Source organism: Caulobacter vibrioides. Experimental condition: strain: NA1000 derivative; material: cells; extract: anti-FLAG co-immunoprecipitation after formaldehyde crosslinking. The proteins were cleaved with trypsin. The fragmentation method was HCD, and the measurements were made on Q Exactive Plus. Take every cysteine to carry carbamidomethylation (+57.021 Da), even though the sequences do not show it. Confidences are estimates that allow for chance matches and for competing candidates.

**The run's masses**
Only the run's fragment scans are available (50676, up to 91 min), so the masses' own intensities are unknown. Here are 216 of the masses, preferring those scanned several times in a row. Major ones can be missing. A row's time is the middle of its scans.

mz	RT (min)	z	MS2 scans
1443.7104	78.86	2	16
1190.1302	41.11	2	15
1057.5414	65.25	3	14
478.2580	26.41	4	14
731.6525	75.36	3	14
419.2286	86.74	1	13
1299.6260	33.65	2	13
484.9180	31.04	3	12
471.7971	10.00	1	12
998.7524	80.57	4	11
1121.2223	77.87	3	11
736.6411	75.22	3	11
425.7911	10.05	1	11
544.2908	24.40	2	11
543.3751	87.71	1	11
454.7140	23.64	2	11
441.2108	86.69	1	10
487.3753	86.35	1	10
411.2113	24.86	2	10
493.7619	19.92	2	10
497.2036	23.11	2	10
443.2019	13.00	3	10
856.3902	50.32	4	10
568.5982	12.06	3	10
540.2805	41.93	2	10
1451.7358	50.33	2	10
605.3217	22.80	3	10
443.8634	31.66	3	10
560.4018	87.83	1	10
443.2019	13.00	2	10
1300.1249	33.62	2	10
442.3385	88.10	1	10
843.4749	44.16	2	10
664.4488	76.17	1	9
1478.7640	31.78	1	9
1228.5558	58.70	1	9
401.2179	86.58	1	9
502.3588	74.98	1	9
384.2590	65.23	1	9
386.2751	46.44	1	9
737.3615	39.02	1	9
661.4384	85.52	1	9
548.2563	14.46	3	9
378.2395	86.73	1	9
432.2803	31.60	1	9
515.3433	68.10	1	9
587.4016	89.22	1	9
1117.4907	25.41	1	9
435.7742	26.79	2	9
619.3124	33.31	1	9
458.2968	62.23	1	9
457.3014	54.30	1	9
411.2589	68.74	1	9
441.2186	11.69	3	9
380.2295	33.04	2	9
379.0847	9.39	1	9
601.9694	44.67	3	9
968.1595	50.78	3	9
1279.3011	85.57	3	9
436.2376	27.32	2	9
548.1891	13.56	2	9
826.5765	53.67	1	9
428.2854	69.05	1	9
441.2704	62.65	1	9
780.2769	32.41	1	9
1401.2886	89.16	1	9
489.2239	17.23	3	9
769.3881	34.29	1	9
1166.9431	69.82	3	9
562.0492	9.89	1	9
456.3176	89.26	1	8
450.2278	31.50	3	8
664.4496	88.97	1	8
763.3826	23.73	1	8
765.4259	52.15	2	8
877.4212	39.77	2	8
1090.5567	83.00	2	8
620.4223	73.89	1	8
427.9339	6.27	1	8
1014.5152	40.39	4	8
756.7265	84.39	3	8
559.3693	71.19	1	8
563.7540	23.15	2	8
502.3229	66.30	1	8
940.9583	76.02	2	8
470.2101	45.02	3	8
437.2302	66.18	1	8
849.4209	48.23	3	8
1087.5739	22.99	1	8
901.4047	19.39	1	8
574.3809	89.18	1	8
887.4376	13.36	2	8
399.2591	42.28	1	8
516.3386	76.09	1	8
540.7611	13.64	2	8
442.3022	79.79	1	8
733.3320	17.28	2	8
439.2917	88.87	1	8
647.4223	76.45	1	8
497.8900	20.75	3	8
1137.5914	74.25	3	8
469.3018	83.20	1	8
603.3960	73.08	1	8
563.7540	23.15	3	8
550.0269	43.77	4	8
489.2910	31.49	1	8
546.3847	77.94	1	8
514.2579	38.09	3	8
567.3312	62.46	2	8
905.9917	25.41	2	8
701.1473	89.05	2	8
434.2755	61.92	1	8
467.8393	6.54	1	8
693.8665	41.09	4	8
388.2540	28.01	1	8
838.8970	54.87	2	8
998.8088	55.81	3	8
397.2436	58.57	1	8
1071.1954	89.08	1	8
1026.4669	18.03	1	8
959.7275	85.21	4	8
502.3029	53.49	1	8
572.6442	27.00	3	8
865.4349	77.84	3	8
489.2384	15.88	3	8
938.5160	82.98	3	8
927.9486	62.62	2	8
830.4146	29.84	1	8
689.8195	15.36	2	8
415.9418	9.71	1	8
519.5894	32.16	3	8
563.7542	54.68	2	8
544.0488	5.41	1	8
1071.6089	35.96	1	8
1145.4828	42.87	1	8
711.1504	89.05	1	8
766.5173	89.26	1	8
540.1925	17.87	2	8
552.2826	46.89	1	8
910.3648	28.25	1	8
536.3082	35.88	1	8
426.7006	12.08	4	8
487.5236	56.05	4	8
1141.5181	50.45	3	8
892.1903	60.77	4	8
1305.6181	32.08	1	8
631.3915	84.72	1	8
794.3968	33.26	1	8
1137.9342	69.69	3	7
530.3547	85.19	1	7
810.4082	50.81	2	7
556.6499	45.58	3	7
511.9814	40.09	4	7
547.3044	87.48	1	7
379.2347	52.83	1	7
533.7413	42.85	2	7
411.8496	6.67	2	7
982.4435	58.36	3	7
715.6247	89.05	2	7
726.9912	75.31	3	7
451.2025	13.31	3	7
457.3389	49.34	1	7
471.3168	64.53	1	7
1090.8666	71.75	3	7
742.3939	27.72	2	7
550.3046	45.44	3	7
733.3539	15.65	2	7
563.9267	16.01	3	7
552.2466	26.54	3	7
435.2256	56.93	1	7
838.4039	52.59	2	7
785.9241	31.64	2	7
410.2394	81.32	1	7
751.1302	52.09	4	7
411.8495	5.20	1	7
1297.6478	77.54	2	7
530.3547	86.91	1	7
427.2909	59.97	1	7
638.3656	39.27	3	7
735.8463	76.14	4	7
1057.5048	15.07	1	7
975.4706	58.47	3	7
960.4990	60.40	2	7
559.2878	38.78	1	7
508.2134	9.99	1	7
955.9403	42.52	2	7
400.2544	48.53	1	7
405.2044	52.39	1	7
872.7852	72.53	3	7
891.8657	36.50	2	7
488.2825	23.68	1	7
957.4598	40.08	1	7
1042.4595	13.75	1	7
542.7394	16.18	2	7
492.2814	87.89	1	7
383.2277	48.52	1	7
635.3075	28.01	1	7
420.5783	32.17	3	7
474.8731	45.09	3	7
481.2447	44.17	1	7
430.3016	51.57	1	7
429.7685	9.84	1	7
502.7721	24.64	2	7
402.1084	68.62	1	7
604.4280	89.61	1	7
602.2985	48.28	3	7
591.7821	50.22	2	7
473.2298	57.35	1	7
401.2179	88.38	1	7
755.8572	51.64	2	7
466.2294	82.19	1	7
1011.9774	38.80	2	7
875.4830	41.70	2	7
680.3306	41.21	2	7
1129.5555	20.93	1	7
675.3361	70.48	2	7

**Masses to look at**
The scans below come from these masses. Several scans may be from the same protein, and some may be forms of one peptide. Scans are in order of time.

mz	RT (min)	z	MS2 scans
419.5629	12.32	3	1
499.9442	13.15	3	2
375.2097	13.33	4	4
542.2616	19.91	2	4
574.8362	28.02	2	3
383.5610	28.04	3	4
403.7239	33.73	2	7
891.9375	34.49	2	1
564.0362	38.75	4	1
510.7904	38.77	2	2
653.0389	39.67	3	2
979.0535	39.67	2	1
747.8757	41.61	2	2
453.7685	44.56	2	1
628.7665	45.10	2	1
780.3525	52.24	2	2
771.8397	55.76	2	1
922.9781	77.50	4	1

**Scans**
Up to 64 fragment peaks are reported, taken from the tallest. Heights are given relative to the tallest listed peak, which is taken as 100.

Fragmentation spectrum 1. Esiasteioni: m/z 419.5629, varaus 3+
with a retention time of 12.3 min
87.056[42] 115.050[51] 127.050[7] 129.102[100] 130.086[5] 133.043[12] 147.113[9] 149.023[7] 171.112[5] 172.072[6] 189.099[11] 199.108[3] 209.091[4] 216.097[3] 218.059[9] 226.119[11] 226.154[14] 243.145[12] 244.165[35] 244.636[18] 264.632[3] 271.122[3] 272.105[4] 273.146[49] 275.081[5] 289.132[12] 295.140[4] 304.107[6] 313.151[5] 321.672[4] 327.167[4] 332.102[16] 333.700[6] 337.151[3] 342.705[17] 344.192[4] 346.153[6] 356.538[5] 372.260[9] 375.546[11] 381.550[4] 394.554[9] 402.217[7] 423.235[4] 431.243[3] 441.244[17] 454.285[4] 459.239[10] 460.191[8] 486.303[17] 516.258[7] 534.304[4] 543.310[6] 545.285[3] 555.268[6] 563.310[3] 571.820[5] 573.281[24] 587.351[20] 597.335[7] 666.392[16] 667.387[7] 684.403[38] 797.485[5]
ID: GGGCKLPTNKPK [99%]
From: Uncharacterized protein (CCNA_00398, A0A0H3C6R0)
Explained peaks:
- a2, 87.056
- b2, 115.050
- y1-H2O, 129.102
- y1-NH3, 130.086
- C(cam) immonium, 133.043
- y1, 147.113
- internal-PT-CO, 171.112
- b3, 172.072
- internal-PT, 199.108
- internal-TN, 216.097
- internal-GC, 218.059
- y2-H2O, 226.154
- internal-NK, 243.145
- y2, 244.165
- internal-GGC, 275.081
- internal-CK, 289.132
- internal-PTN-H2O, 295.140
- a4, 304.107
- internal-PTN, 313.151
- b4, 332.102
- y6-H2O++, 333.700
- y6++, 342.705
- internal-TNK, 344.192
- internal-GCK, 346.153
- y3, 372.260
- y10+++, 381.550
- internal-CKL, 402.217
- internal-PTNK, 441.244
- y8-H2O++, 454.285
- internal-GCKL, 459.239
- y4, 486.303
- y9-H2O++, 534.304
- y9++, 543.310
- a6, 545.285
- b6-H2O, 555.268
- y10-NH3++, 563.310
- y10++, 571.820
- b6, 573.281
- y5, 587.351
- y6-H2O, 666.392
- y6, 684.403
- y7, 797.485

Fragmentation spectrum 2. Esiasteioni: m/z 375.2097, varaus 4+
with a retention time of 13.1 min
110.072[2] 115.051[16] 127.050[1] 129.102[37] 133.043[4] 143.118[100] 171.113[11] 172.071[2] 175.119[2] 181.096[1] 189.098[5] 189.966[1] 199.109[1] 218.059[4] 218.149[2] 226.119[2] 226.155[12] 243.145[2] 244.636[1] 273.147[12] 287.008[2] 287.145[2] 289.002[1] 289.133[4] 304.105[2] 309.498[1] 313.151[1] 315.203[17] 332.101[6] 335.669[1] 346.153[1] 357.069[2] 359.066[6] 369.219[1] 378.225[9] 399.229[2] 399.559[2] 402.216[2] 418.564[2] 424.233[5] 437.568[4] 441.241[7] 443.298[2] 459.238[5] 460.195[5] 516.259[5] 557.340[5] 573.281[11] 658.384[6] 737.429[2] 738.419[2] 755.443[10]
ID: GIGGGCKLPTNKPKA [99%]
From: Uncharacterized protein (CCNA_00398, A0A0H3C6R0)
Explained peaks:
- internal-GG, 115.051
- C(cam) immonium, 133.043
- a2, 143.118
- b2, 171.113
- internal-GGG, 172.071
- internal-PT-H2O, 181.096
- internal-PT, 199.109
- internal-GC, 218.059
- y2, 218.149
- internal-KP, 226.155
- internal-NK, 243.145
- internal-CK, 289.133
- internal-PTN, 313.151
- y3, 315.203
- internal-GGGC, 332.101
- internal-GCK, 346.153
- y7-H2O++, 369.219
- y7++, 378.225
- internal-CKL, 402.216
- y12+++, 424.233
- y4, 443.298
- internal-GCKL, 459.238
- y5, 557.340
- y6, 658.384
- y7-H2O, 737.429
- y7-NH3, 738.419
- y7, 755.443

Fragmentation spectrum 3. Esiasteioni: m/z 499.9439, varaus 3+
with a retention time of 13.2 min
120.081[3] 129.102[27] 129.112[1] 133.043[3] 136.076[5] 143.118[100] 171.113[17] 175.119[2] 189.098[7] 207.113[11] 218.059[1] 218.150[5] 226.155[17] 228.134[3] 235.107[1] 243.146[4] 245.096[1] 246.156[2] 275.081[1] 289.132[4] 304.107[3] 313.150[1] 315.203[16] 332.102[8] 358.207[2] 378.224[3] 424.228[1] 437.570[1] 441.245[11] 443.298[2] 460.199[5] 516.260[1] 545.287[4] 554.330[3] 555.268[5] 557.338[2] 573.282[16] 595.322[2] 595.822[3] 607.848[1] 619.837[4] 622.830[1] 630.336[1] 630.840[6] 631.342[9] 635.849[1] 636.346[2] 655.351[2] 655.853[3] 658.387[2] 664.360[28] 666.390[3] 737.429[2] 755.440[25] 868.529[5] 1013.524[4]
Same neutral mass as scan 2, at another charge and at about the same time. The peaks in common include scan 2's b2, y2, y3, y4, y5, y6, y7 and y7++.
ID: GIGGGCKLPTNKPKA [99%]
From: Uncharacterized protein (CCNA_00398, A0A0H3C6R0)
Explained peaks:
- C(cam) immonium, 133.043
- a2, 143.118
- b2, 171.113
- internal-GC, 218.059
- y2, 218.150
- internal-KP, 226.155
- b3, 228.134
- internal-NK, 243.146
- internal-GGC, 275.081
- internal-CK, 289.132
- internal-PTN, 313.150
- y3, 315.203
- internal-GGGC, 332.102
- y7++, 378.224
- internal-PTNK, 441.245
- y4, 443.298
- y5, 557.338
- y12++, 635.849
- y12++ isotope, 636.346
- y13-H2O++, 655.351
- y13-NH3++, 655.853
- y6, 658.387
- y13++, 664.360
- internal-PTNKPK, 666.390
- y7-H2O, 737.429
- y7, 755.440
- y8, 868.529

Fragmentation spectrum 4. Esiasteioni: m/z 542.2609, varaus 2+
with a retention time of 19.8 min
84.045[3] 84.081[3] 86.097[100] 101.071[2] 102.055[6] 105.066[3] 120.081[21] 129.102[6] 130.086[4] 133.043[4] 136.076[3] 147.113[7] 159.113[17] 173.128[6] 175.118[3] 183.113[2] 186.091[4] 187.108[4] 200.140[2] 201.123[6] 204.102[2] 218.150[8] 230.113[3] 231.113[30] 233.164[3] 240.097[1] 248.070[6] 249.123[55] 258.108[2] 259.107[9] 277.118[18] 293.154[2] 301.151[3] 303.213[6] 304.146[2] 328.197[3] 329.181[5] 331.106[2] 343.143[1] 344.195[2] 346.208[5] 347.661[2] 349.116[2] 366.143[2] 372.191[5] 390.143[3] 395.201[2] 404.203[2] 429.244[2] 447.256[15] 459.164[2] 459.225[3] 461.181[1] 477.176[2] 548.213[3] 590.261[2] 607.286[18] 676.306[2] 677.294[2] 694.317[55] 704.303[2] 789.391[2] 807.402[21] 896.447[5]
ID: EFLSCTQAK [99%]
From: Uncharacterized protein (CCNA_00398, A0A0H3C6R0)
Explained peaks:
- E-H2O immonium, 84.045
- K-NH3 immonium, 84.081
- L/I immonium, 86.097
- Q immonium, 101.071
- a1, 102.055
- F immonium, 120.081
- y1-H2O, 129.102
- y1-NH3, 130.086
- C(cam) immonium, 133.043
- y1, 147.113
- y2-H2O, 200.140
- y2-NH3, 201.123
- y2, 218.150
- internal-TQ, 230.113
- internal-SC, 248.070
- a2, 249.123
- b2-H2O, 259.107
- b2, 277.118
- internal-TQA, 301.151
- y5++, 304.146
- y3-H2O, 328.197
- y3-NH3, 329.181
- internal-SCT-H2O, 331.106
- y3, 346.208
- y6++, 347.661
- internal-SCT, 349.116
- b3-H2O, 372.191
- internal-CTQ, 390.143
- y7-H2O++, 395.201
- y7++, 404.203
- y4-H2O, 429.244
- y4, 447.256
- b4-H2O, 459.225
- internal-CTQA, 461.181
- internal-SCTQ, 477.176
- y5-NH3, 590.261
- y5, 607.286
- y6-H2O, 676.306
- y6-NH3, 677.294
- y6, 694.317
- y7-H2O, 789.391
- y7, 807.402

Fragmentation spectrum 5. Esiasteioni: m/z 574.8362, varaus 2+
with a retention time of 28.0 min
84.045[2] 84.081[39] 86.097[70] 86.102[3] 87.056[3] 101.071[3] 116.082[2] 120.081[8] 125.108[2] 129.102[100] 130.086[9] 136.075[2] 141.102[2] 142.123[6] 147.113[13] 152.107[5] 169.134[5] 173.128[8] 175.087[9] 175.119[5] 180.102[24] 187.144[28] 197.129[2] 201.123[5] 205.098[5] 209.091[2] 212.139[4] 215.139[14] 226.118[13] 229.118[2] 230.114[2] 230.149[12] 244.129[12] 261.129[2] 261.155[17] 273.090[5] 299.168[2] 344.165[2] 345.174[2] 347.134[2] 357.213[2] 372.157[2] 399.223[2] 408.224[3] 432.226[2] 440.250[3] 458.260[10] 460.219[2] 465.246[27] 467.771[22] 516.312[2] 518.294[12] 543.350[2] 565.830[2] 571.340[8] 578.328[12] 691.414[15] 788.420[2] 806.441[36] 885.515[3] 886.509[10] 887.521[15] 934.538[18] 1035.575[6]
ID: LTKDLIGFNK [99%]
From: Uncharacterized protein (CCNA_00398, A0A0H3C6R0)
Explained peaks:
- K-NH3 immonium, 84.081
- L/I immonium, 86.097
- N immonium, 87.056
- F immonium, 120.081
- y1-H2O, 129.102
- y1-NH3, 130.086
- y1, 147.113
- a2, 187.144
- b2-H2O, 197.129
- internal-DL-CO, 201.123
- internal-GF, 205.098
- internal-TK-H2O, 212.139
- b2, 215.139
- internal-DL, 229.118
- internal-TK, 230.149
- y2-NH3, 244.129
- y2, 261.155
- internal-TKD, 345.174
- internal-KDL, 357.213
- internal-DLIG, 399.223
- y3, 408.224
- internal-IGFN, 432.226
- b4-H2O, 440.250
- b4, 458.260
- y4, 465.246
- y8++, 467.771
- y9++, 518.294
- a5, 543.350
- prec-H2O++, 565.830
- b5, 571.340
- y5, 578.328
- y6, 691.414
- y7-H2O, 788.420
- y7, 806.441
- y8, 934.538
- y9, 1035.575

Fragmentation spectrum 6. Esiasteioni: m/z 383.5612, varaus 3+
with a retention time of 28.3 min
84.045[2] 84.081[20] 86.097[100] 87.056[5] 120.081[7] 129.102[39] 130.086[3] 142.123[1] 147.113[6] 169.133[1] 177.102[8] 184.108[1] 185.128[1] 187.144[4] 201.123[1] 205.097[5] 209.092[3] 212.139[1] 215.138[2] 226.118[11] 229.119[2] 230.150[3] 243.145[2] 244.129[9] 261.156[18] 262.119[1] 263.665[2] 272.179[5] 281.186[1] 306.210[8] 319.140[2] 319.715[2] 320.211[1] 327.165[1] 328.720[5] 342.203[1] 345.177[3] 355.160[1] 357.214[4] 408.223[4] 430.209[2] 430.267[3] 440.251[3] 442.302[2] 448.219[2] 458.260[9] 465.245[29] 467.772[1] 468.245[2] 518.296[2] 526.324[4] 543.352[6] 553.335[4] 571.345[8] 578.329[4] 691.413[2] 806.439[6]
The same neutral mass as scan 5, at another charge and at about the same time. Shared peaks include scan 5's y2, y3, y4, y5, y6, y7, y8++ and y9++.
ID: LTKDLIGFNK [99%]
From: Uncharacterized protein (CCNA_00398, A0A0H3C6R0)
Explained peaks:
- K-NH3 immonium, 84.081
- L/I immonium, 86.097
- N immonium, 87.056
- F immonium, 120.081
- y1-H2O, 129.102
- y1-NH3, 130.086
- y1, 147.113
- internal-GF-CO, 177.102
- a2, 187.144
- internal-DL-CO, 201.123
- internal-GF, 205.097
- internal-TK-H2O, 212.139
- b2, 215.138
- internal-DL, 229.119
- internal-TK, 230.150
- y2-H2O, 243.145
- y2-NH3, 244.129
- y2, 261.156
- internal-FN, 262.119
- internal-GFN, 319.140
- internal-TKD-H2O, 327.165
- internal-DLI, 342.203
- internal-TKD, 345.177
- internal-KDL, 357.214
- y3, 408.223
- a4, 430.267
- b4-H2O, 440.251
- y4-NH3, 448.219
- b4, 458.260
- y4, 465.245
- y8++, 467.772
- y9++, 518.296
- a5, 543.352
- b5-H2O, 553.335
- b5, 571.345
- y5, 578.329
- y6, 691.413
- y7, 806.439

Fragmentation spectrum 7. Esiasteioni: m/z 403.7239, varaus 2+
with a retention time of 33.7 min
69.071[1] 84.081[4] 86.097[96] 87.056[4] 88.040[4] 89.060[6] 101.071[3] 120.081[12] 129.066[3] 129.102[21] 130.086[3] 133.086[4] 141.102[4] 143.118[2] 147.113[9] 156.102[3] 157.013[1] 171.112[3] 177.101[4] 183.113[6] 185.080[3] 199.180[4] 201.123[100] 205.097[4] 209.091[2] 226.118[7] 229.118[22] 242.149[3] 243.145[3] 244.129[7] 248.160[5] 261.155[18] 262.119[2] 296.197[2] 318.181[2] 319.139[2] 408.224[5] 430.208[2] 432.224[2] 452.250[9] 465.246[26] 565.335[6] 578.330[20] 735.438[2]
Against scan 5, the neutral mass is about 342.22 Da lighter. The peaks in common include that scan's y1, y2, y3, y4 and y5. Shifted by that mass: that scan's b5 to 229.118 (b2 here).
ID: DLIGFNK [99%]
From: Uncharacterized protein (CCNA_00398, A0A0H3C6R0)
Explained peaks:
- K-NH3 immonium, 84.081
- L/I immonium, 86.097
- N immonium, 87.056
- a1, 88.040
- F immonium, 120.081
- y1-H2O, 129.102
- y1-NH3, 130.086
- internal-IG-CO, 143.118
- y1, 147.113
- internal-IG, 171.112
- internal-GF-CO, 177.101
- a2, 201.123
- internal-GF, 205.097
- b2, 229.118
- y2-H2O, 243.145
- y2-NH3, 244.129
- y2, 261.155
- internal-FN, 262.119
- internal-IGF, 318.181
- internal-GFN, 319.139
- y3, 408.224
- internal-IGFN, 432.224
- y4, 465.246
- y5, 578.330

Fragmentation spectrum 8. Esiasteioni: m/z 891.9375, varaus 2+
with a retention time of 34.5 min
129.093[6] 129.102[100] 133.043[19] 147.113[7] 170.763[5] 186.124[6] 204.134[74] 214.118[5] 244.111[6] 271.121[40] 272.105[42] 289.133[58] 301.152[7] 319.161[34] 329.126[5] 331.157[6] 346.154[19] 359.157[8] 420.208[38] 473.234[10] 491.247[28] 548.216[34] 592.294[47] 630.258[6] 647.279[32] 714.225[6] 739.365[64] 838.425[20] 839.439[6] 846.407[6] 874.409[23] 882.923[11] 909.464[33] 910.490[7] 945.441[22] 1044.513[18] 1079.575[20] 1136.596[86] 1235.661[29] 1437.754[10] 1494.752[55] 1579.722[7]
ID: CKGSDVGGIAVFTATDGK [99%]
From: Uncharacterized protein (CCNA_00398, A0A0H3C6R0)
Explained peaks:
- y1-H2O, 129.102
- a1, 133.043
- y1, 147.113
- y2-H2O, 186.124
- y2, 204.134
- internal-VGG, 214.118
- b2-H2O, 271.121
- b2-NH3, 272.105
- b2, 289.133
- y3-H2O, 301.152
- y3, 319.161
- b3-NH3, 329.126
- b3, 346.154
- internal-GSDV, 359.157
- y4, 420.208
- y5, 491.247
- b5, 548.216
- y6, 592.294
- b6-NH3, 630.258
- b6, 647.279
- y7, 739.365
- y8, 838.425
- b9, 874.409
- prec-H2O++, 882.923
- y9, 909.464
- b10, 945.441
- b11, 1044.513
- y11, 1079.575
- y12, 1136.596
- y13, 1235.661
- y16, 1494.752

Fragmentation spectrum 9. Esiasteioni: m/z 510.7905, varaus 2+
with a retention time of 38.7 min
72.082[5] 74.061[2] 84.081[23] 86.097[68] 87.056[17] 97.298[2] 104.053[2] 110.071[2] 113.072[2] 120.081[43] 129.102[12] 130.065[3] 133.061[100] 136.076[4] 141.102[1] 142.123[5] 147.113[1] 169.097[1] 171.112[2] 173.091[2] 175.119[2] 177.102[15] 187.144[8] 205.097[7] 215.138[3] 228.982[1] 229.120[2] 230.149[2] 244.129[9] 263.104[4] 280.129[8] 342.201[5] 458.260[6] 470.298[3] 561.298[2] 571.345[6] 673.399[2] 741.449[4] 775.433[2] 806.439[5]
Compared with scan 5, this peptide measures about 128.09 Da lighter. The peaks in common include scan 5's b2, b4 and b5. Shifted by that mass: that scan's y2 to 133.061 (y1 here), y3 to 280.129 (y2 here), y8 to 806.439 (y7 here).
ID: LTKDLIGFN [98%]
From: Uncharacterized protein (CCNA_00398, A0A0H3C6R0)
Explained peaks:
- T immonium, 74.061
- K-NH3 immonium, 84.081
- L/I immonium, 86.097
- N immonium, 87.056
- F immonium, 120.081
- y1, 133.061
- internal-IG, 171.112
- internal-GF-CO, 177.102
- a2, 187.144
- internal-GF, 205.097
- b2, 215.138
- internal-DL, 229.120
- internal-TK, 230.149
- internal-KD, 244.129
- y2-NH3, 263.104
- y2, 280.129
- internal-DLI, 342.201
- b4, 458.260
- internal-KDLI, 470.298
- b5, 571.345
- b7, 741.449
- y7, 806.439

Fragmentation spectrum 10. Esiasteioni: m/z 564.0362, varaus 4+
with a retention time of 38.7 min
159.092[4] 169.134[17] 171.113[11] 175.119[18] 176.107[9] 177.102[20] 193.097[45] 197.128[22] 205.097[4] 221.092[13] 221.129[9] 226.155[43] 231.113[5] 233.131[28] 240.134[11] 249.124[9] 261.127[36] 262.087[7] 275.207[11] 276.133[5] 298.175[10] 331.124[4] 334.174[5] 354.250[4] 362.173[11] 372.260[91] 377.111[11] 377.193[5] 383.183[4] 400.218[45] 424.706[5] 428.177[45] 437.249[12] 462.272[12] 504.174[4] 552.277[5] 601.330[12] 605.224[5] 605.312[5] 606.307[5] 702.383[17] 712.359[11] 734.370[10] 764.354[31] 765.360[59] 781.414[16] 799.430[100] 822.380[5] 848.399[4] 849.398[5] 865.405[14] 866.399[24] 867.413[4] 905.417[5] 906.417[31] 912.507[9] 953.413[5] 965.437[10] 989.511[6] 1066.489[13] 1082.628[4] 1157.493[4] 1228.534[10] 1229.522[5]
ID: AGFTCDVEKYGLLPTNDPKK [90%]
From: Uncharacterized protein (CCNA_00398, A0A0H3C6R0)
Explained peaks:
- y2, 275.207
- b3, 276.133
- internal-TND, 331.124
- internal-YGL, 334.174
- y3-H2O, 354.250
- y3, 372.260
- internal-TCD, 377.111
- y7++, 400.218
- internal-PTND, 428.177
- internal-KYGL, 462.272
- internal-CDVE, 504.174
- y5, 601.330
- y6, 702.383
- y7-H2O, 781.414
- y7, 799.430
- y8, 912.507
- y17++, 989.511
- y10, 1082.628
- b11, 1228.534

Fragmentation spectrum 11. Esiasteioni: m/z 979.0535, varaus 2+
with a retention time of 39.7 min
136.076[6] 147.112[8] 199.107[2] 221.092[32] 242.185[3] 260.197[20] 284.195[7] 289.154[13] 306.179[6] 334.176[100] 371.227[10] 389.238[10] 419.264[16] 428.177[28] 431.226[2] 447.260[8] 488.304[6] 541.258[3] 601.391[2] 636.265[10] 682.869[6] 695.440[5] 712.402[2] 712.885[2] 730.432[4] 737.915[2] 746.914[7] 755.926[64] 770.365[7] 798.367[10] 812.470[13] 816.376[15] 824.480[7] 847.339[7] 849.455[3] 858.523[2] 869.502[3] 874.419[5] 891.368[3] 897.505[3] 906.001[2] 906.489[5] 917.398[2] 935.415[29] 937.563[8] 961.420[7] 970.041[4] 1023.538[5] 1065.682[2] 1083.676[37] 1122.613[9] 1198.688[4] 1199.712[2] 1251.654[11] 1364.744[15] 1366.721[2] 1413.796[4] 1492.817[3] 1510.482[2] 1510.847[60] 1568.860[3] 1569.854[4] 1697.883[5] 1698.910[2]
ID: YGLLPTNDPKKEIVELK [99%]
From: Uncharacterized protein (CCNA_00398, A0A0H3C6R0)
Explained peaks:
- Y immonium, 136.076
- y1, 147.112
- internal-PT, 199.107
- b2, 221.092
- y2-H2O, 242.185
- y2, 260.197
- internal-GLL, 284.195
- a3, 306.179
- b3, 334.176
- y3-H2O, 371.227
- y3, 389.238
- a4, 419.264
- internal-PTND, 428.177
- b4, 447.260
- y4, 488.304
- y5, 601.391
- internal-PKKEIV, 695.440
- y6, 730.432
- y13-H2O++, 746.914
- y13++, 755.926
- y14++, 812.470
- b15++, 849.455
- y7, 858.523
- b8, 874.419
- y16++, 897.505
- b16++, 906.001
- prec-H2O++, 970.041
- y9, 1083.676
- y10, 1198.688
- y12, 1413.796
- y13-H2O, 1492.817
- y13, 1510.847
- b14, 1568.860
- b14 isotope, 1569.854
- b15, 1697.883

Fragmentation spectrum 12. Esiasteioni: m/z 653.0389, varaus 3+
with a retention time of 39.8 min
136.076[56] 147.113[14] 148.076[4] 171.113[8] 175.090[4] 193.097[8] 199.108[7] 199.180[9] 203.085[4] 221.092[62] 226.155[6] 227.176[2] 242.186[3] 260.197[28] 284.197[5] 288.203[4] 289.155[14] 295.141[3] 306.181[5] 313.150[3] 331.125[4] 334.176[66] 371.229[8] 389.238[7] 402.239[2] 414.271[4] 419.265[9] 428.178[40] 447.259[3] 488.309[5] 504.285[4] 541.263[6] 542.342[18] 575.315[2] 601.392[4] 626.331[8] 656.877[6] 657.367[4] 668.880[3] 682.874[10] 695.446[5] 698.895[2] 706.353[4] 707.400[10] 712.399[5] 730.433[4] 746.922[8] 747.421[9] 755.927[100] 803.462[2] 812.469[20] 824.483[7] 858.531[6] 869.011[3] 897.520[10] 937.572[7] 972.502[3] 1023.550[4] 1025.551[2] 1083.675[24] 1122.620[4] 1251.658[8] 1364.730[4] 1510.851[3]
Same neutral mass as scan 11, at another charge and at about the same time. The peaks in common include that scan's y5, y6, y7, y9, y13, y13++, y14++ and y16++.
ID: YGLLPTNDPKKEIVELK [99%]
From: Uncharacterized protein (CCNA_00398, A0A0H3C6R0)
Explained peaks:
- Y immonium, 136.076
- y1, 147.113
- internal-GL, 171.113
- a2, 193.097
- internal-PT, 199.108
- internal-LL-CO, 199.180
- b2, 221.092
- internal-PK, 226.155
- internal-LL, 227.176
- y2-H2O, 242.186
- y2, 260.197
- internal-GLL, 284.197
- internal-PTN-H2O, 295.141
- a3, 306.181
- internal-PTN, 313.150
- internal-TND, 331.125
- b3, 334.176
- y3-H2O, 371.229
- y3, 389.238
- a4, 419.265
- internal-PTND, 428.178
- b4, 447.259
- y4, 488.309
- y9++, 542.342
- y5, 601.392
- y11++, 656.877
- internal-PKKEIV, 695.446
- y12++, 707.400
- y6, 730.433
- y13-H2O++, 746.922
- y13-H2O++ isotope, 747.421
- y13++, 755.927
- y14-H2O++, 803.462
- y14++, 812.469
- y7, 858.531
- y15++, 869.011
- y16++, 897.520
- y9, 1083.675
- y13, 1510.851

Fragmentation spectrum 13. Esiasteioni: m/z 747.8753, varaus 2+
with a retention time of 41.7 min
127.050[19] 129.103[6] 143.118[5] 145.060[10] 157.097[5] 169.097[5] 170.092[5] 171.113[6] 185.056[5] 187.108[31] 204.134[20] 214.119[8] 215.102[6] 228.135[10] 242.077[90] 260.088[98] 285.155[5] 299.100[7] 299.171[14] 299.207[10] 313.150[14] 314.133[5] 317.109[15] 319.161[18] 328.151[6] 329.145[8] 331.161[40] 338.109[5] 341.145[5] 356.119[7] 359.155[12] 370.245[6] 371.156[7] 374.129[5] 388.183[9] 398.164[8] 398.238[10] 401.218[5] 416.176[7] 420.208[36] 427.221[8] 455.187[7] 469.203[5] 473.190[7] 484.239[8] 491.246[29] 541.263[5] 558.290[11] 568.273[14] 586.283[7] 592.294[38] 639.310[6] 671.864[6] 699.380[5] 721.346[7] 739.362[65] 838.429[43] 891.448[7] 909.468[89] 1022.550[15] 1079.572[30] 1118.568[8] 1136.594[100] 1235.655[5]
Compared with scan 8, the neutral mass is about 288.12 Da lighter. Recurring here: scan 8's y5, y6, y7, y8, y9, y11, y12 and y13. Shifted by that mass: scan 8's b5 to 260.088 (b3 here), b6 to 359.155 (b4 here), b9 to 586.283 (b7 here).
ID: GSDVGGIAVFTATDGK [99%]
From: Uncharacterized protein (CCNA_00398, A0A0H3C6R0)
Explained peaks:
- b2-H2O, 127.050
- y1-H2O, 129.103
- internal-GI-CO, 143.118
- b2, 145.060
- internal-VG, 157.097
- internal-GI, 171.113
- y2-NH3, 187.108
- y2, 204.134
- internal-VGG, 214.119
- internal-DV, 215.102
- internal-GGI, 228.135
- b3-H2O, 242.077
- b3, 260.088
- internal-GGIA, 299.171
- y3, 319.161
- internal-DVGG, 329.145
- a4, 331.161
- b4-H2O, 341.145
- b4, 359.155
- a5, 388.183
- b5-H2O, 398.164
- b5, 416.176
- y4, 420.208
- b6-H2O, 455.187
- y5, 491.246
- a7, 558.290
- b7-H2O, 568.273
- b7, 586.283
- y6, 592.294
- b8-H2O, 639.310
- y7-H2O, 721.346
- y7, 739.362
- y8, 838.429
- y9-H2O, 891.448
- y9, 909.468
- y10, 1022.550
- y11, 1079.572
- y12, 1136.594
- y13, 1235.655

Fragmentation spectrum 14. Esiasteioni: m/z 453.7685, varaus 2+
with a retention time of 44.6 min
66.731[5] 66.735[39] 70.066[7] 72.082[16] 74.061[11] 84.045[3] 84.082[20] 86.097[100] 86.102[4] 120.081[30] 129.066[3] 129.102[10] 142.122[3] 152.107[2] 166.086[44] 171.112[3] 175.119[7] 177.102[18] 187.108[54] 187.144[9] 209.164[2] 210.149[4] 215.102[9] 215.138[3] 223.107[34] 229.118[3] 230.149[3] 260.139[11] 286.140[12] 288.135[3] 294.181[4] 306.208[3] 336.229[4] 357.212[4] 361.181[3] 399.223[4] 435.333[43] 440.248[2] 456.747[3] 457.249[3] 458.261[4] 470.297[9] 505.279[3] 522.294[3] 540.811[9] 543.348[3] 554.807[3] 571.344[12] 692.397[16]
Relative to scan 9, this peptide measures about 114.04 Da lighter. The peaks in common include scan 9's b2, b4 and b5. Shifted by that mass: scan 9's y2 to 166.086 (y1 here), y7 to 692.397 (y6 here).
ID: LTKDLIGF [95%]
From: Uncharacterized protein (CCNA_00398, A0A0H3C6R0)
Explained peaks:
- T immonium, 74.061
- K-NH3 immonium, 84.082
- L/I immonium, 86.097
- F immonium, 120.081
- y1, 166.086
- internal-IG, 171.112
- a2, 187.144
- b2, 215.138
- y2, 223.107
- internal-DL, 229.118
- internal-TK, 230.149
- internal-KDL, 357.212
- internal-DLIG, 399.223
- b4-H2O, 440.248
- b4, 458.261
- internal-KDLI, 470.297
- a5, 543.348
- b5, 571.344
- y6, 692.397

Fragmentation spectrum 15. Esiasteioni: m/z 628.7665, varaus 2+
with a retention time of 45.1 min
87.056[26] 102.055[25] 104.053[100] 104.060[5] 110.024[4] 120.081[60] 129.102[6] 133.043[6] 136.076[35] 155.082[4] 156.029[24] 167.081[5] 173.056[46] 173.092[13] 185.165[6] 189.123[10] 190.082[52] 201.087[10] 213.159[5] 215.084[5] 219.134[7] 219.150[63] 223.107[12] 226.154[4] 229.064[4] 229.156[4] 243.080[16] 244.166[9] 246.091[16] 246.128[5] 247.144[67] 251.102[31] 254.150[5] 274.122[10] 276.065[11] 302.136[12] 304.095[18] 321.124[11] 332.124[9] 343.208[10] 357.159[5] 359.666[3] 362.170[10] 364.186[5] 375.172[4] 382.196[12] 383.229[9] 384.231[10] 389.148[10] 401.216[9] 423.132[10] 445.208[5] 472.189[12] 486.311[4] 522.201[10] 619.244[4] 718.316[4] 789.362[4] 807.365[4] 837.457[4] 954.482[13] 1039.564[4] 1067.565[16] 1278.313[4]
ID: VFDCLTAEMNG [99%]
From: Uncharacterized protein (CCNA_00398, A0A0H3C6R0)
Explained peaks:
- N immonium, 87.056
- E immonium, 102.055
- M immonium, 104.053
- F immonium, 120.081
- C(cam) immonium, 133.043
- internal-TA-H2O, 155.082
- y2-NH3, 173.056
- internal-TA, 173.092
- y2, 190.082
- internal-AE, 201.087
- a2, 219.150
- internal-MN, 246.091
- internal-CL-CO, 246.128
- b2, 247.144
- internal-CL, 274.122
- internal-DC, 276.065
- internal-TAE, 302.136
- y3-NH3, 304.095
- y3, 321.124
- internal-CLT-H2O, 357.159
- b3, 362.170
- internal-CLT, 375.172
- internal-DCL, 389.148
- internal-FDC, 423.132
- b4, 522.201
- b6-H2O, 718.316
- b7-H2O, 789.362
- b7, 807.365

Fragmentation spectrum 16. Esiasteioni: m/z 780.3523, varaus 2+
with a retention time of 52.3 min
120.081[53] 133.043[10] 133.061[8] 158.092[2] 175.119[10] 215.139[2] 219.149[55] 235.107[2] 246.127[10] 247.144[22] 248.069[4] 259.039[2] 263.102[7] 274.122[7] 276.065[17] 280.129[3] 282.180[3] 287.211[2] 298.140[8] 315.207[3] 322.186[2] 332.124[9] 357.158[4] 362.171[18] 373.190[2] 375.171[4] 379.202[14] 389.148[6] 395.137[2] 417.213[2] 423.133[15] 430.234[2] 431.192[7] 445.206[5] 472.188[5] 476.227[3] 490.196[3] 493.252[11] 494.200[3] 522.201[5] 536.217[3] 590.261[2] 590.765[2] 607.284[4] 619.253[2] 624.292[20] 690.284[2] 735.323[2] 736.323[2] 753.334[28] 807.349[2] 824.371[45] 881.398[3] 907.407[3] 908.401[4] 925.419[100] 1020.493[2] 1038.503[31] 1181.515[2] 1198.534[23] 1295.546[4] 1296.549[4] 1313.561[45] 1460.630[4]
Compared with scan 15, this peptide measures about 303.17 Da heavier. Shared peaks include that scan's b2, b3 and b4. Shifted by that mass: that scan's y2 to 493.252 (y4 here), y3 to 624.292 (y5 here).
ID: VFDCLTAEMNGFR [99%]
From: Uncharacterized protein (CCNA_00398, A0A0H3C6R0)
Explained peaks:
- F immonium, 120.081
- C(cam) immonium, 133.043
- y1-NH3, 158.092
- y1, 175.119
- internal-LT, 215.139
- a2, 219.149
- internal-FD-CO, 235.107
- internal-CL-CO, 246.127
- b2, 247.144
- internal-DC-CO, 248.069
- internal-FD, 263.102
- internal-CL, 274.122
- internal-DC, 276.065
- y2, 322.186
- internal-CLT-H2O, 357.158
- b3, 362.171
- internal-CLT, 375.171
- internal-DCL, 389.148
- internal-FDC, 423.133
- y4-NH3, 476.227
- internal-DCLT, 490.196
- y4, 493.252
- b4, 522.201
- internal-FDCL, 536.217
- y10-H2O++, 590.765
- y5, 624.292
- y6-H2O, 735.323
- y6, 753.334
- y7-NH3, 807.349
- y7, 824.371
- y8-H2O, 907.407
- y8, 925.419
- y9-H2O, 1020.493
- y9, 1038.503
- y10, 1198.534
- y11-H2O, 1295.546
- y11-H2O isotope, 1296.549
- y11, 1313.561
- y12, 1460.630

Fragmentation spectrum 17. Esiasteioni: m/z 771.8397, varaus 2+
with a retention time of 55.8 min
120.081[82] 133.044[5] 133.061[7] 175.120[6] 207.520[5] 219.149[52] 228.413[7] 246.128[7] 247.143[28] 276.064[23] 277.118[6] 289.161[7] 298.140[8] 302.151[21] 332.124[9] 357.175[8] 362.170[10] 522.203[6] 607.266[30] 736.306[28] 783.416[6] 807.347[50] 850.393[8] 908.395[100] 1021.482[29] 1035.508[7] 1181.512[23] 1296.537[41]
Relative to scan 16, this peptide measures about 17.03 Da lighter. The peaks in common include that scan's b2, b3, b4 and y1. Shifted by that mass: that scan's y5 to 607.266, y6 to 736.306, y7 to 807.347, y8 to 908.395, y9 to 1021.482.
ID: VFDCLTAEMN(-17.03)GFR [70%] / another sequence or form [30%]
From: Uncharacterized protein (CCNA_00398, A0A0H3C6R0), if the peptide is right
Explained peaks:
- F immonium, 120.081
- C(cam) immonium, 133.044
- y1, 175.120
- a2, 219.149
- b2, 247.143
- internal-DC, 276.064
- b3, 362.170
- b4, 522.203
- y5, 607.266
- y6, 736.306
- y7, 807.347
- y8, 908.395
- y9, 1021.482
- y10, 1181.512
- y11, 1296.537

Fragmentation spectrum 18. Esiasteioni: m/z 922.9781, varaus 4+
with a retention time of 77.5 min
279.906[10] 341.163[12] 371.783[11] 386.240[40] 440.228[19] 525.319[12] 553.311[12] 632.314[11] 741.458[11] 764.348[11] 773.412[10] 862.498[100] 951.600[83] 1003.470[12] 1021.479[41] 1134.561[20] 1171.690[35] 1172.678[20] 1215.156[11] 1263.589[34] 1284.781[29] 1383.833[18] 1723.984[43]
ID: IIGSTDTEGFIEVACSDGLPGWVLGYPIGVAKPAAK [90%]
From: Uncharacterized protein (CCNA_00398, A0A0H3C6R0)
Explained peaks:
- internal-PGW, 341.163
- y4, 386.240
- internal-PGWV, 440.228
- internal-PGWVL, 553.311
- y8, 741.458
- y17++, 862.498
- y10, 951.600
- b10-H2O, 1003.470
- b10, 1021.479
- b11, 1134.561
- y12, 1171.690
- b12, 1263.589
- y13, 1284.781
- y14, 1383.833
- y17, 1723.984

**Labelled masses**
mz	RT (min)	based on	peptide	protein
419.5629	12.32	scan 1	GGGCKLPTNKPK	Uncharacterized protein (A0A0H3C6R0)
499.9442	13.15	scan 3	GIGGGCKLPTNKPKA	Uncharacterized protein (A0A0H3C6R0)
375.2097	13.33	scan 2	GIGGGCKLPTNKPKA	Uncharacterized protein (A0A0H3C6R0)
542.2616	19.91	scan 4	EFLSCTQAK	Uncharacterized protein (A0A0H3C6R0)
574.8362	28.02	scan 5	LTKDLIGFNK	Uncharacterized protein (A0A0H3C6R0)
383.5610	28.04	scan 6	LTKDLIGFNK	Uncharacterized protein (A0A0H3C6R0)
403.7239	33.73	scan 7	DLIGFNK	Uncharacterized protein (A0A0H3C6R0)
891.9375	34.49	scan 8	CKGSDVGGIAVFTATDGK	Uncharacterized protein (A0A0H3C6R0)
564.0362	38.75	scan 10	AGFTCDVEKYGLLPTNDPKK	Uncharacterized protein (A0A0H3C6R0)
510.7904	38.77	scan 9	LTKDLIGFN	Uncharacterized protein (A0A0H3C6R0)
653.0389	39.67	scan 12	YGLLPTNDPKKEIVELK	Uncharacterized protein (A0A0H3C6R0)
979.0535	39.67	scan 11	YGLLPTNDPKKEIVELK	Uncharacterized protein (A0A0H3C6R0)
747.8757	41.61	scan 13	GSDVGGIAVFTATDGK	Uncharacterized protein (A0A0H3C6R0)
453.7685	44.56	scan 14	LTKDLIGF	Uncharacterized protein (A0A0H3C6R0)
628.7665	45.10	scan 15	VFDCLTAEMNG	Uncharacterized protein (A0A0H3C6R0)
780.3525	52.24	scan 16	VFDCLTAEMNGFR	Uncharacterized protein (A0A0H3C6R0)
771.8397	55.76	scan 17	VFDCLTAEMN(-17.03)GFR (uncertain)	Uncharacterized protein (A0A0H3C6R0), if the peptide is right
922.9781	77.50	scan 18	IIGSTDTEGFIEVACSDGLPGWVLGYPIGVAKPAAK	Uncharacterized protein (A0A0H3C6R0)

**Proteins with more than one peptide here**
- Scans 1, 2, 3, 4, 5, 6, 7, 8, 9, 10, 11, 12, 13, 14, 15, 16 and 18: 14 peptides of Uncharacterized protein (CCNA_00398, A0A0H3C6R0). These scans cover residues 305-361, 374-383 and 393-452 of its 452 residues. Scan 17 may belong here too.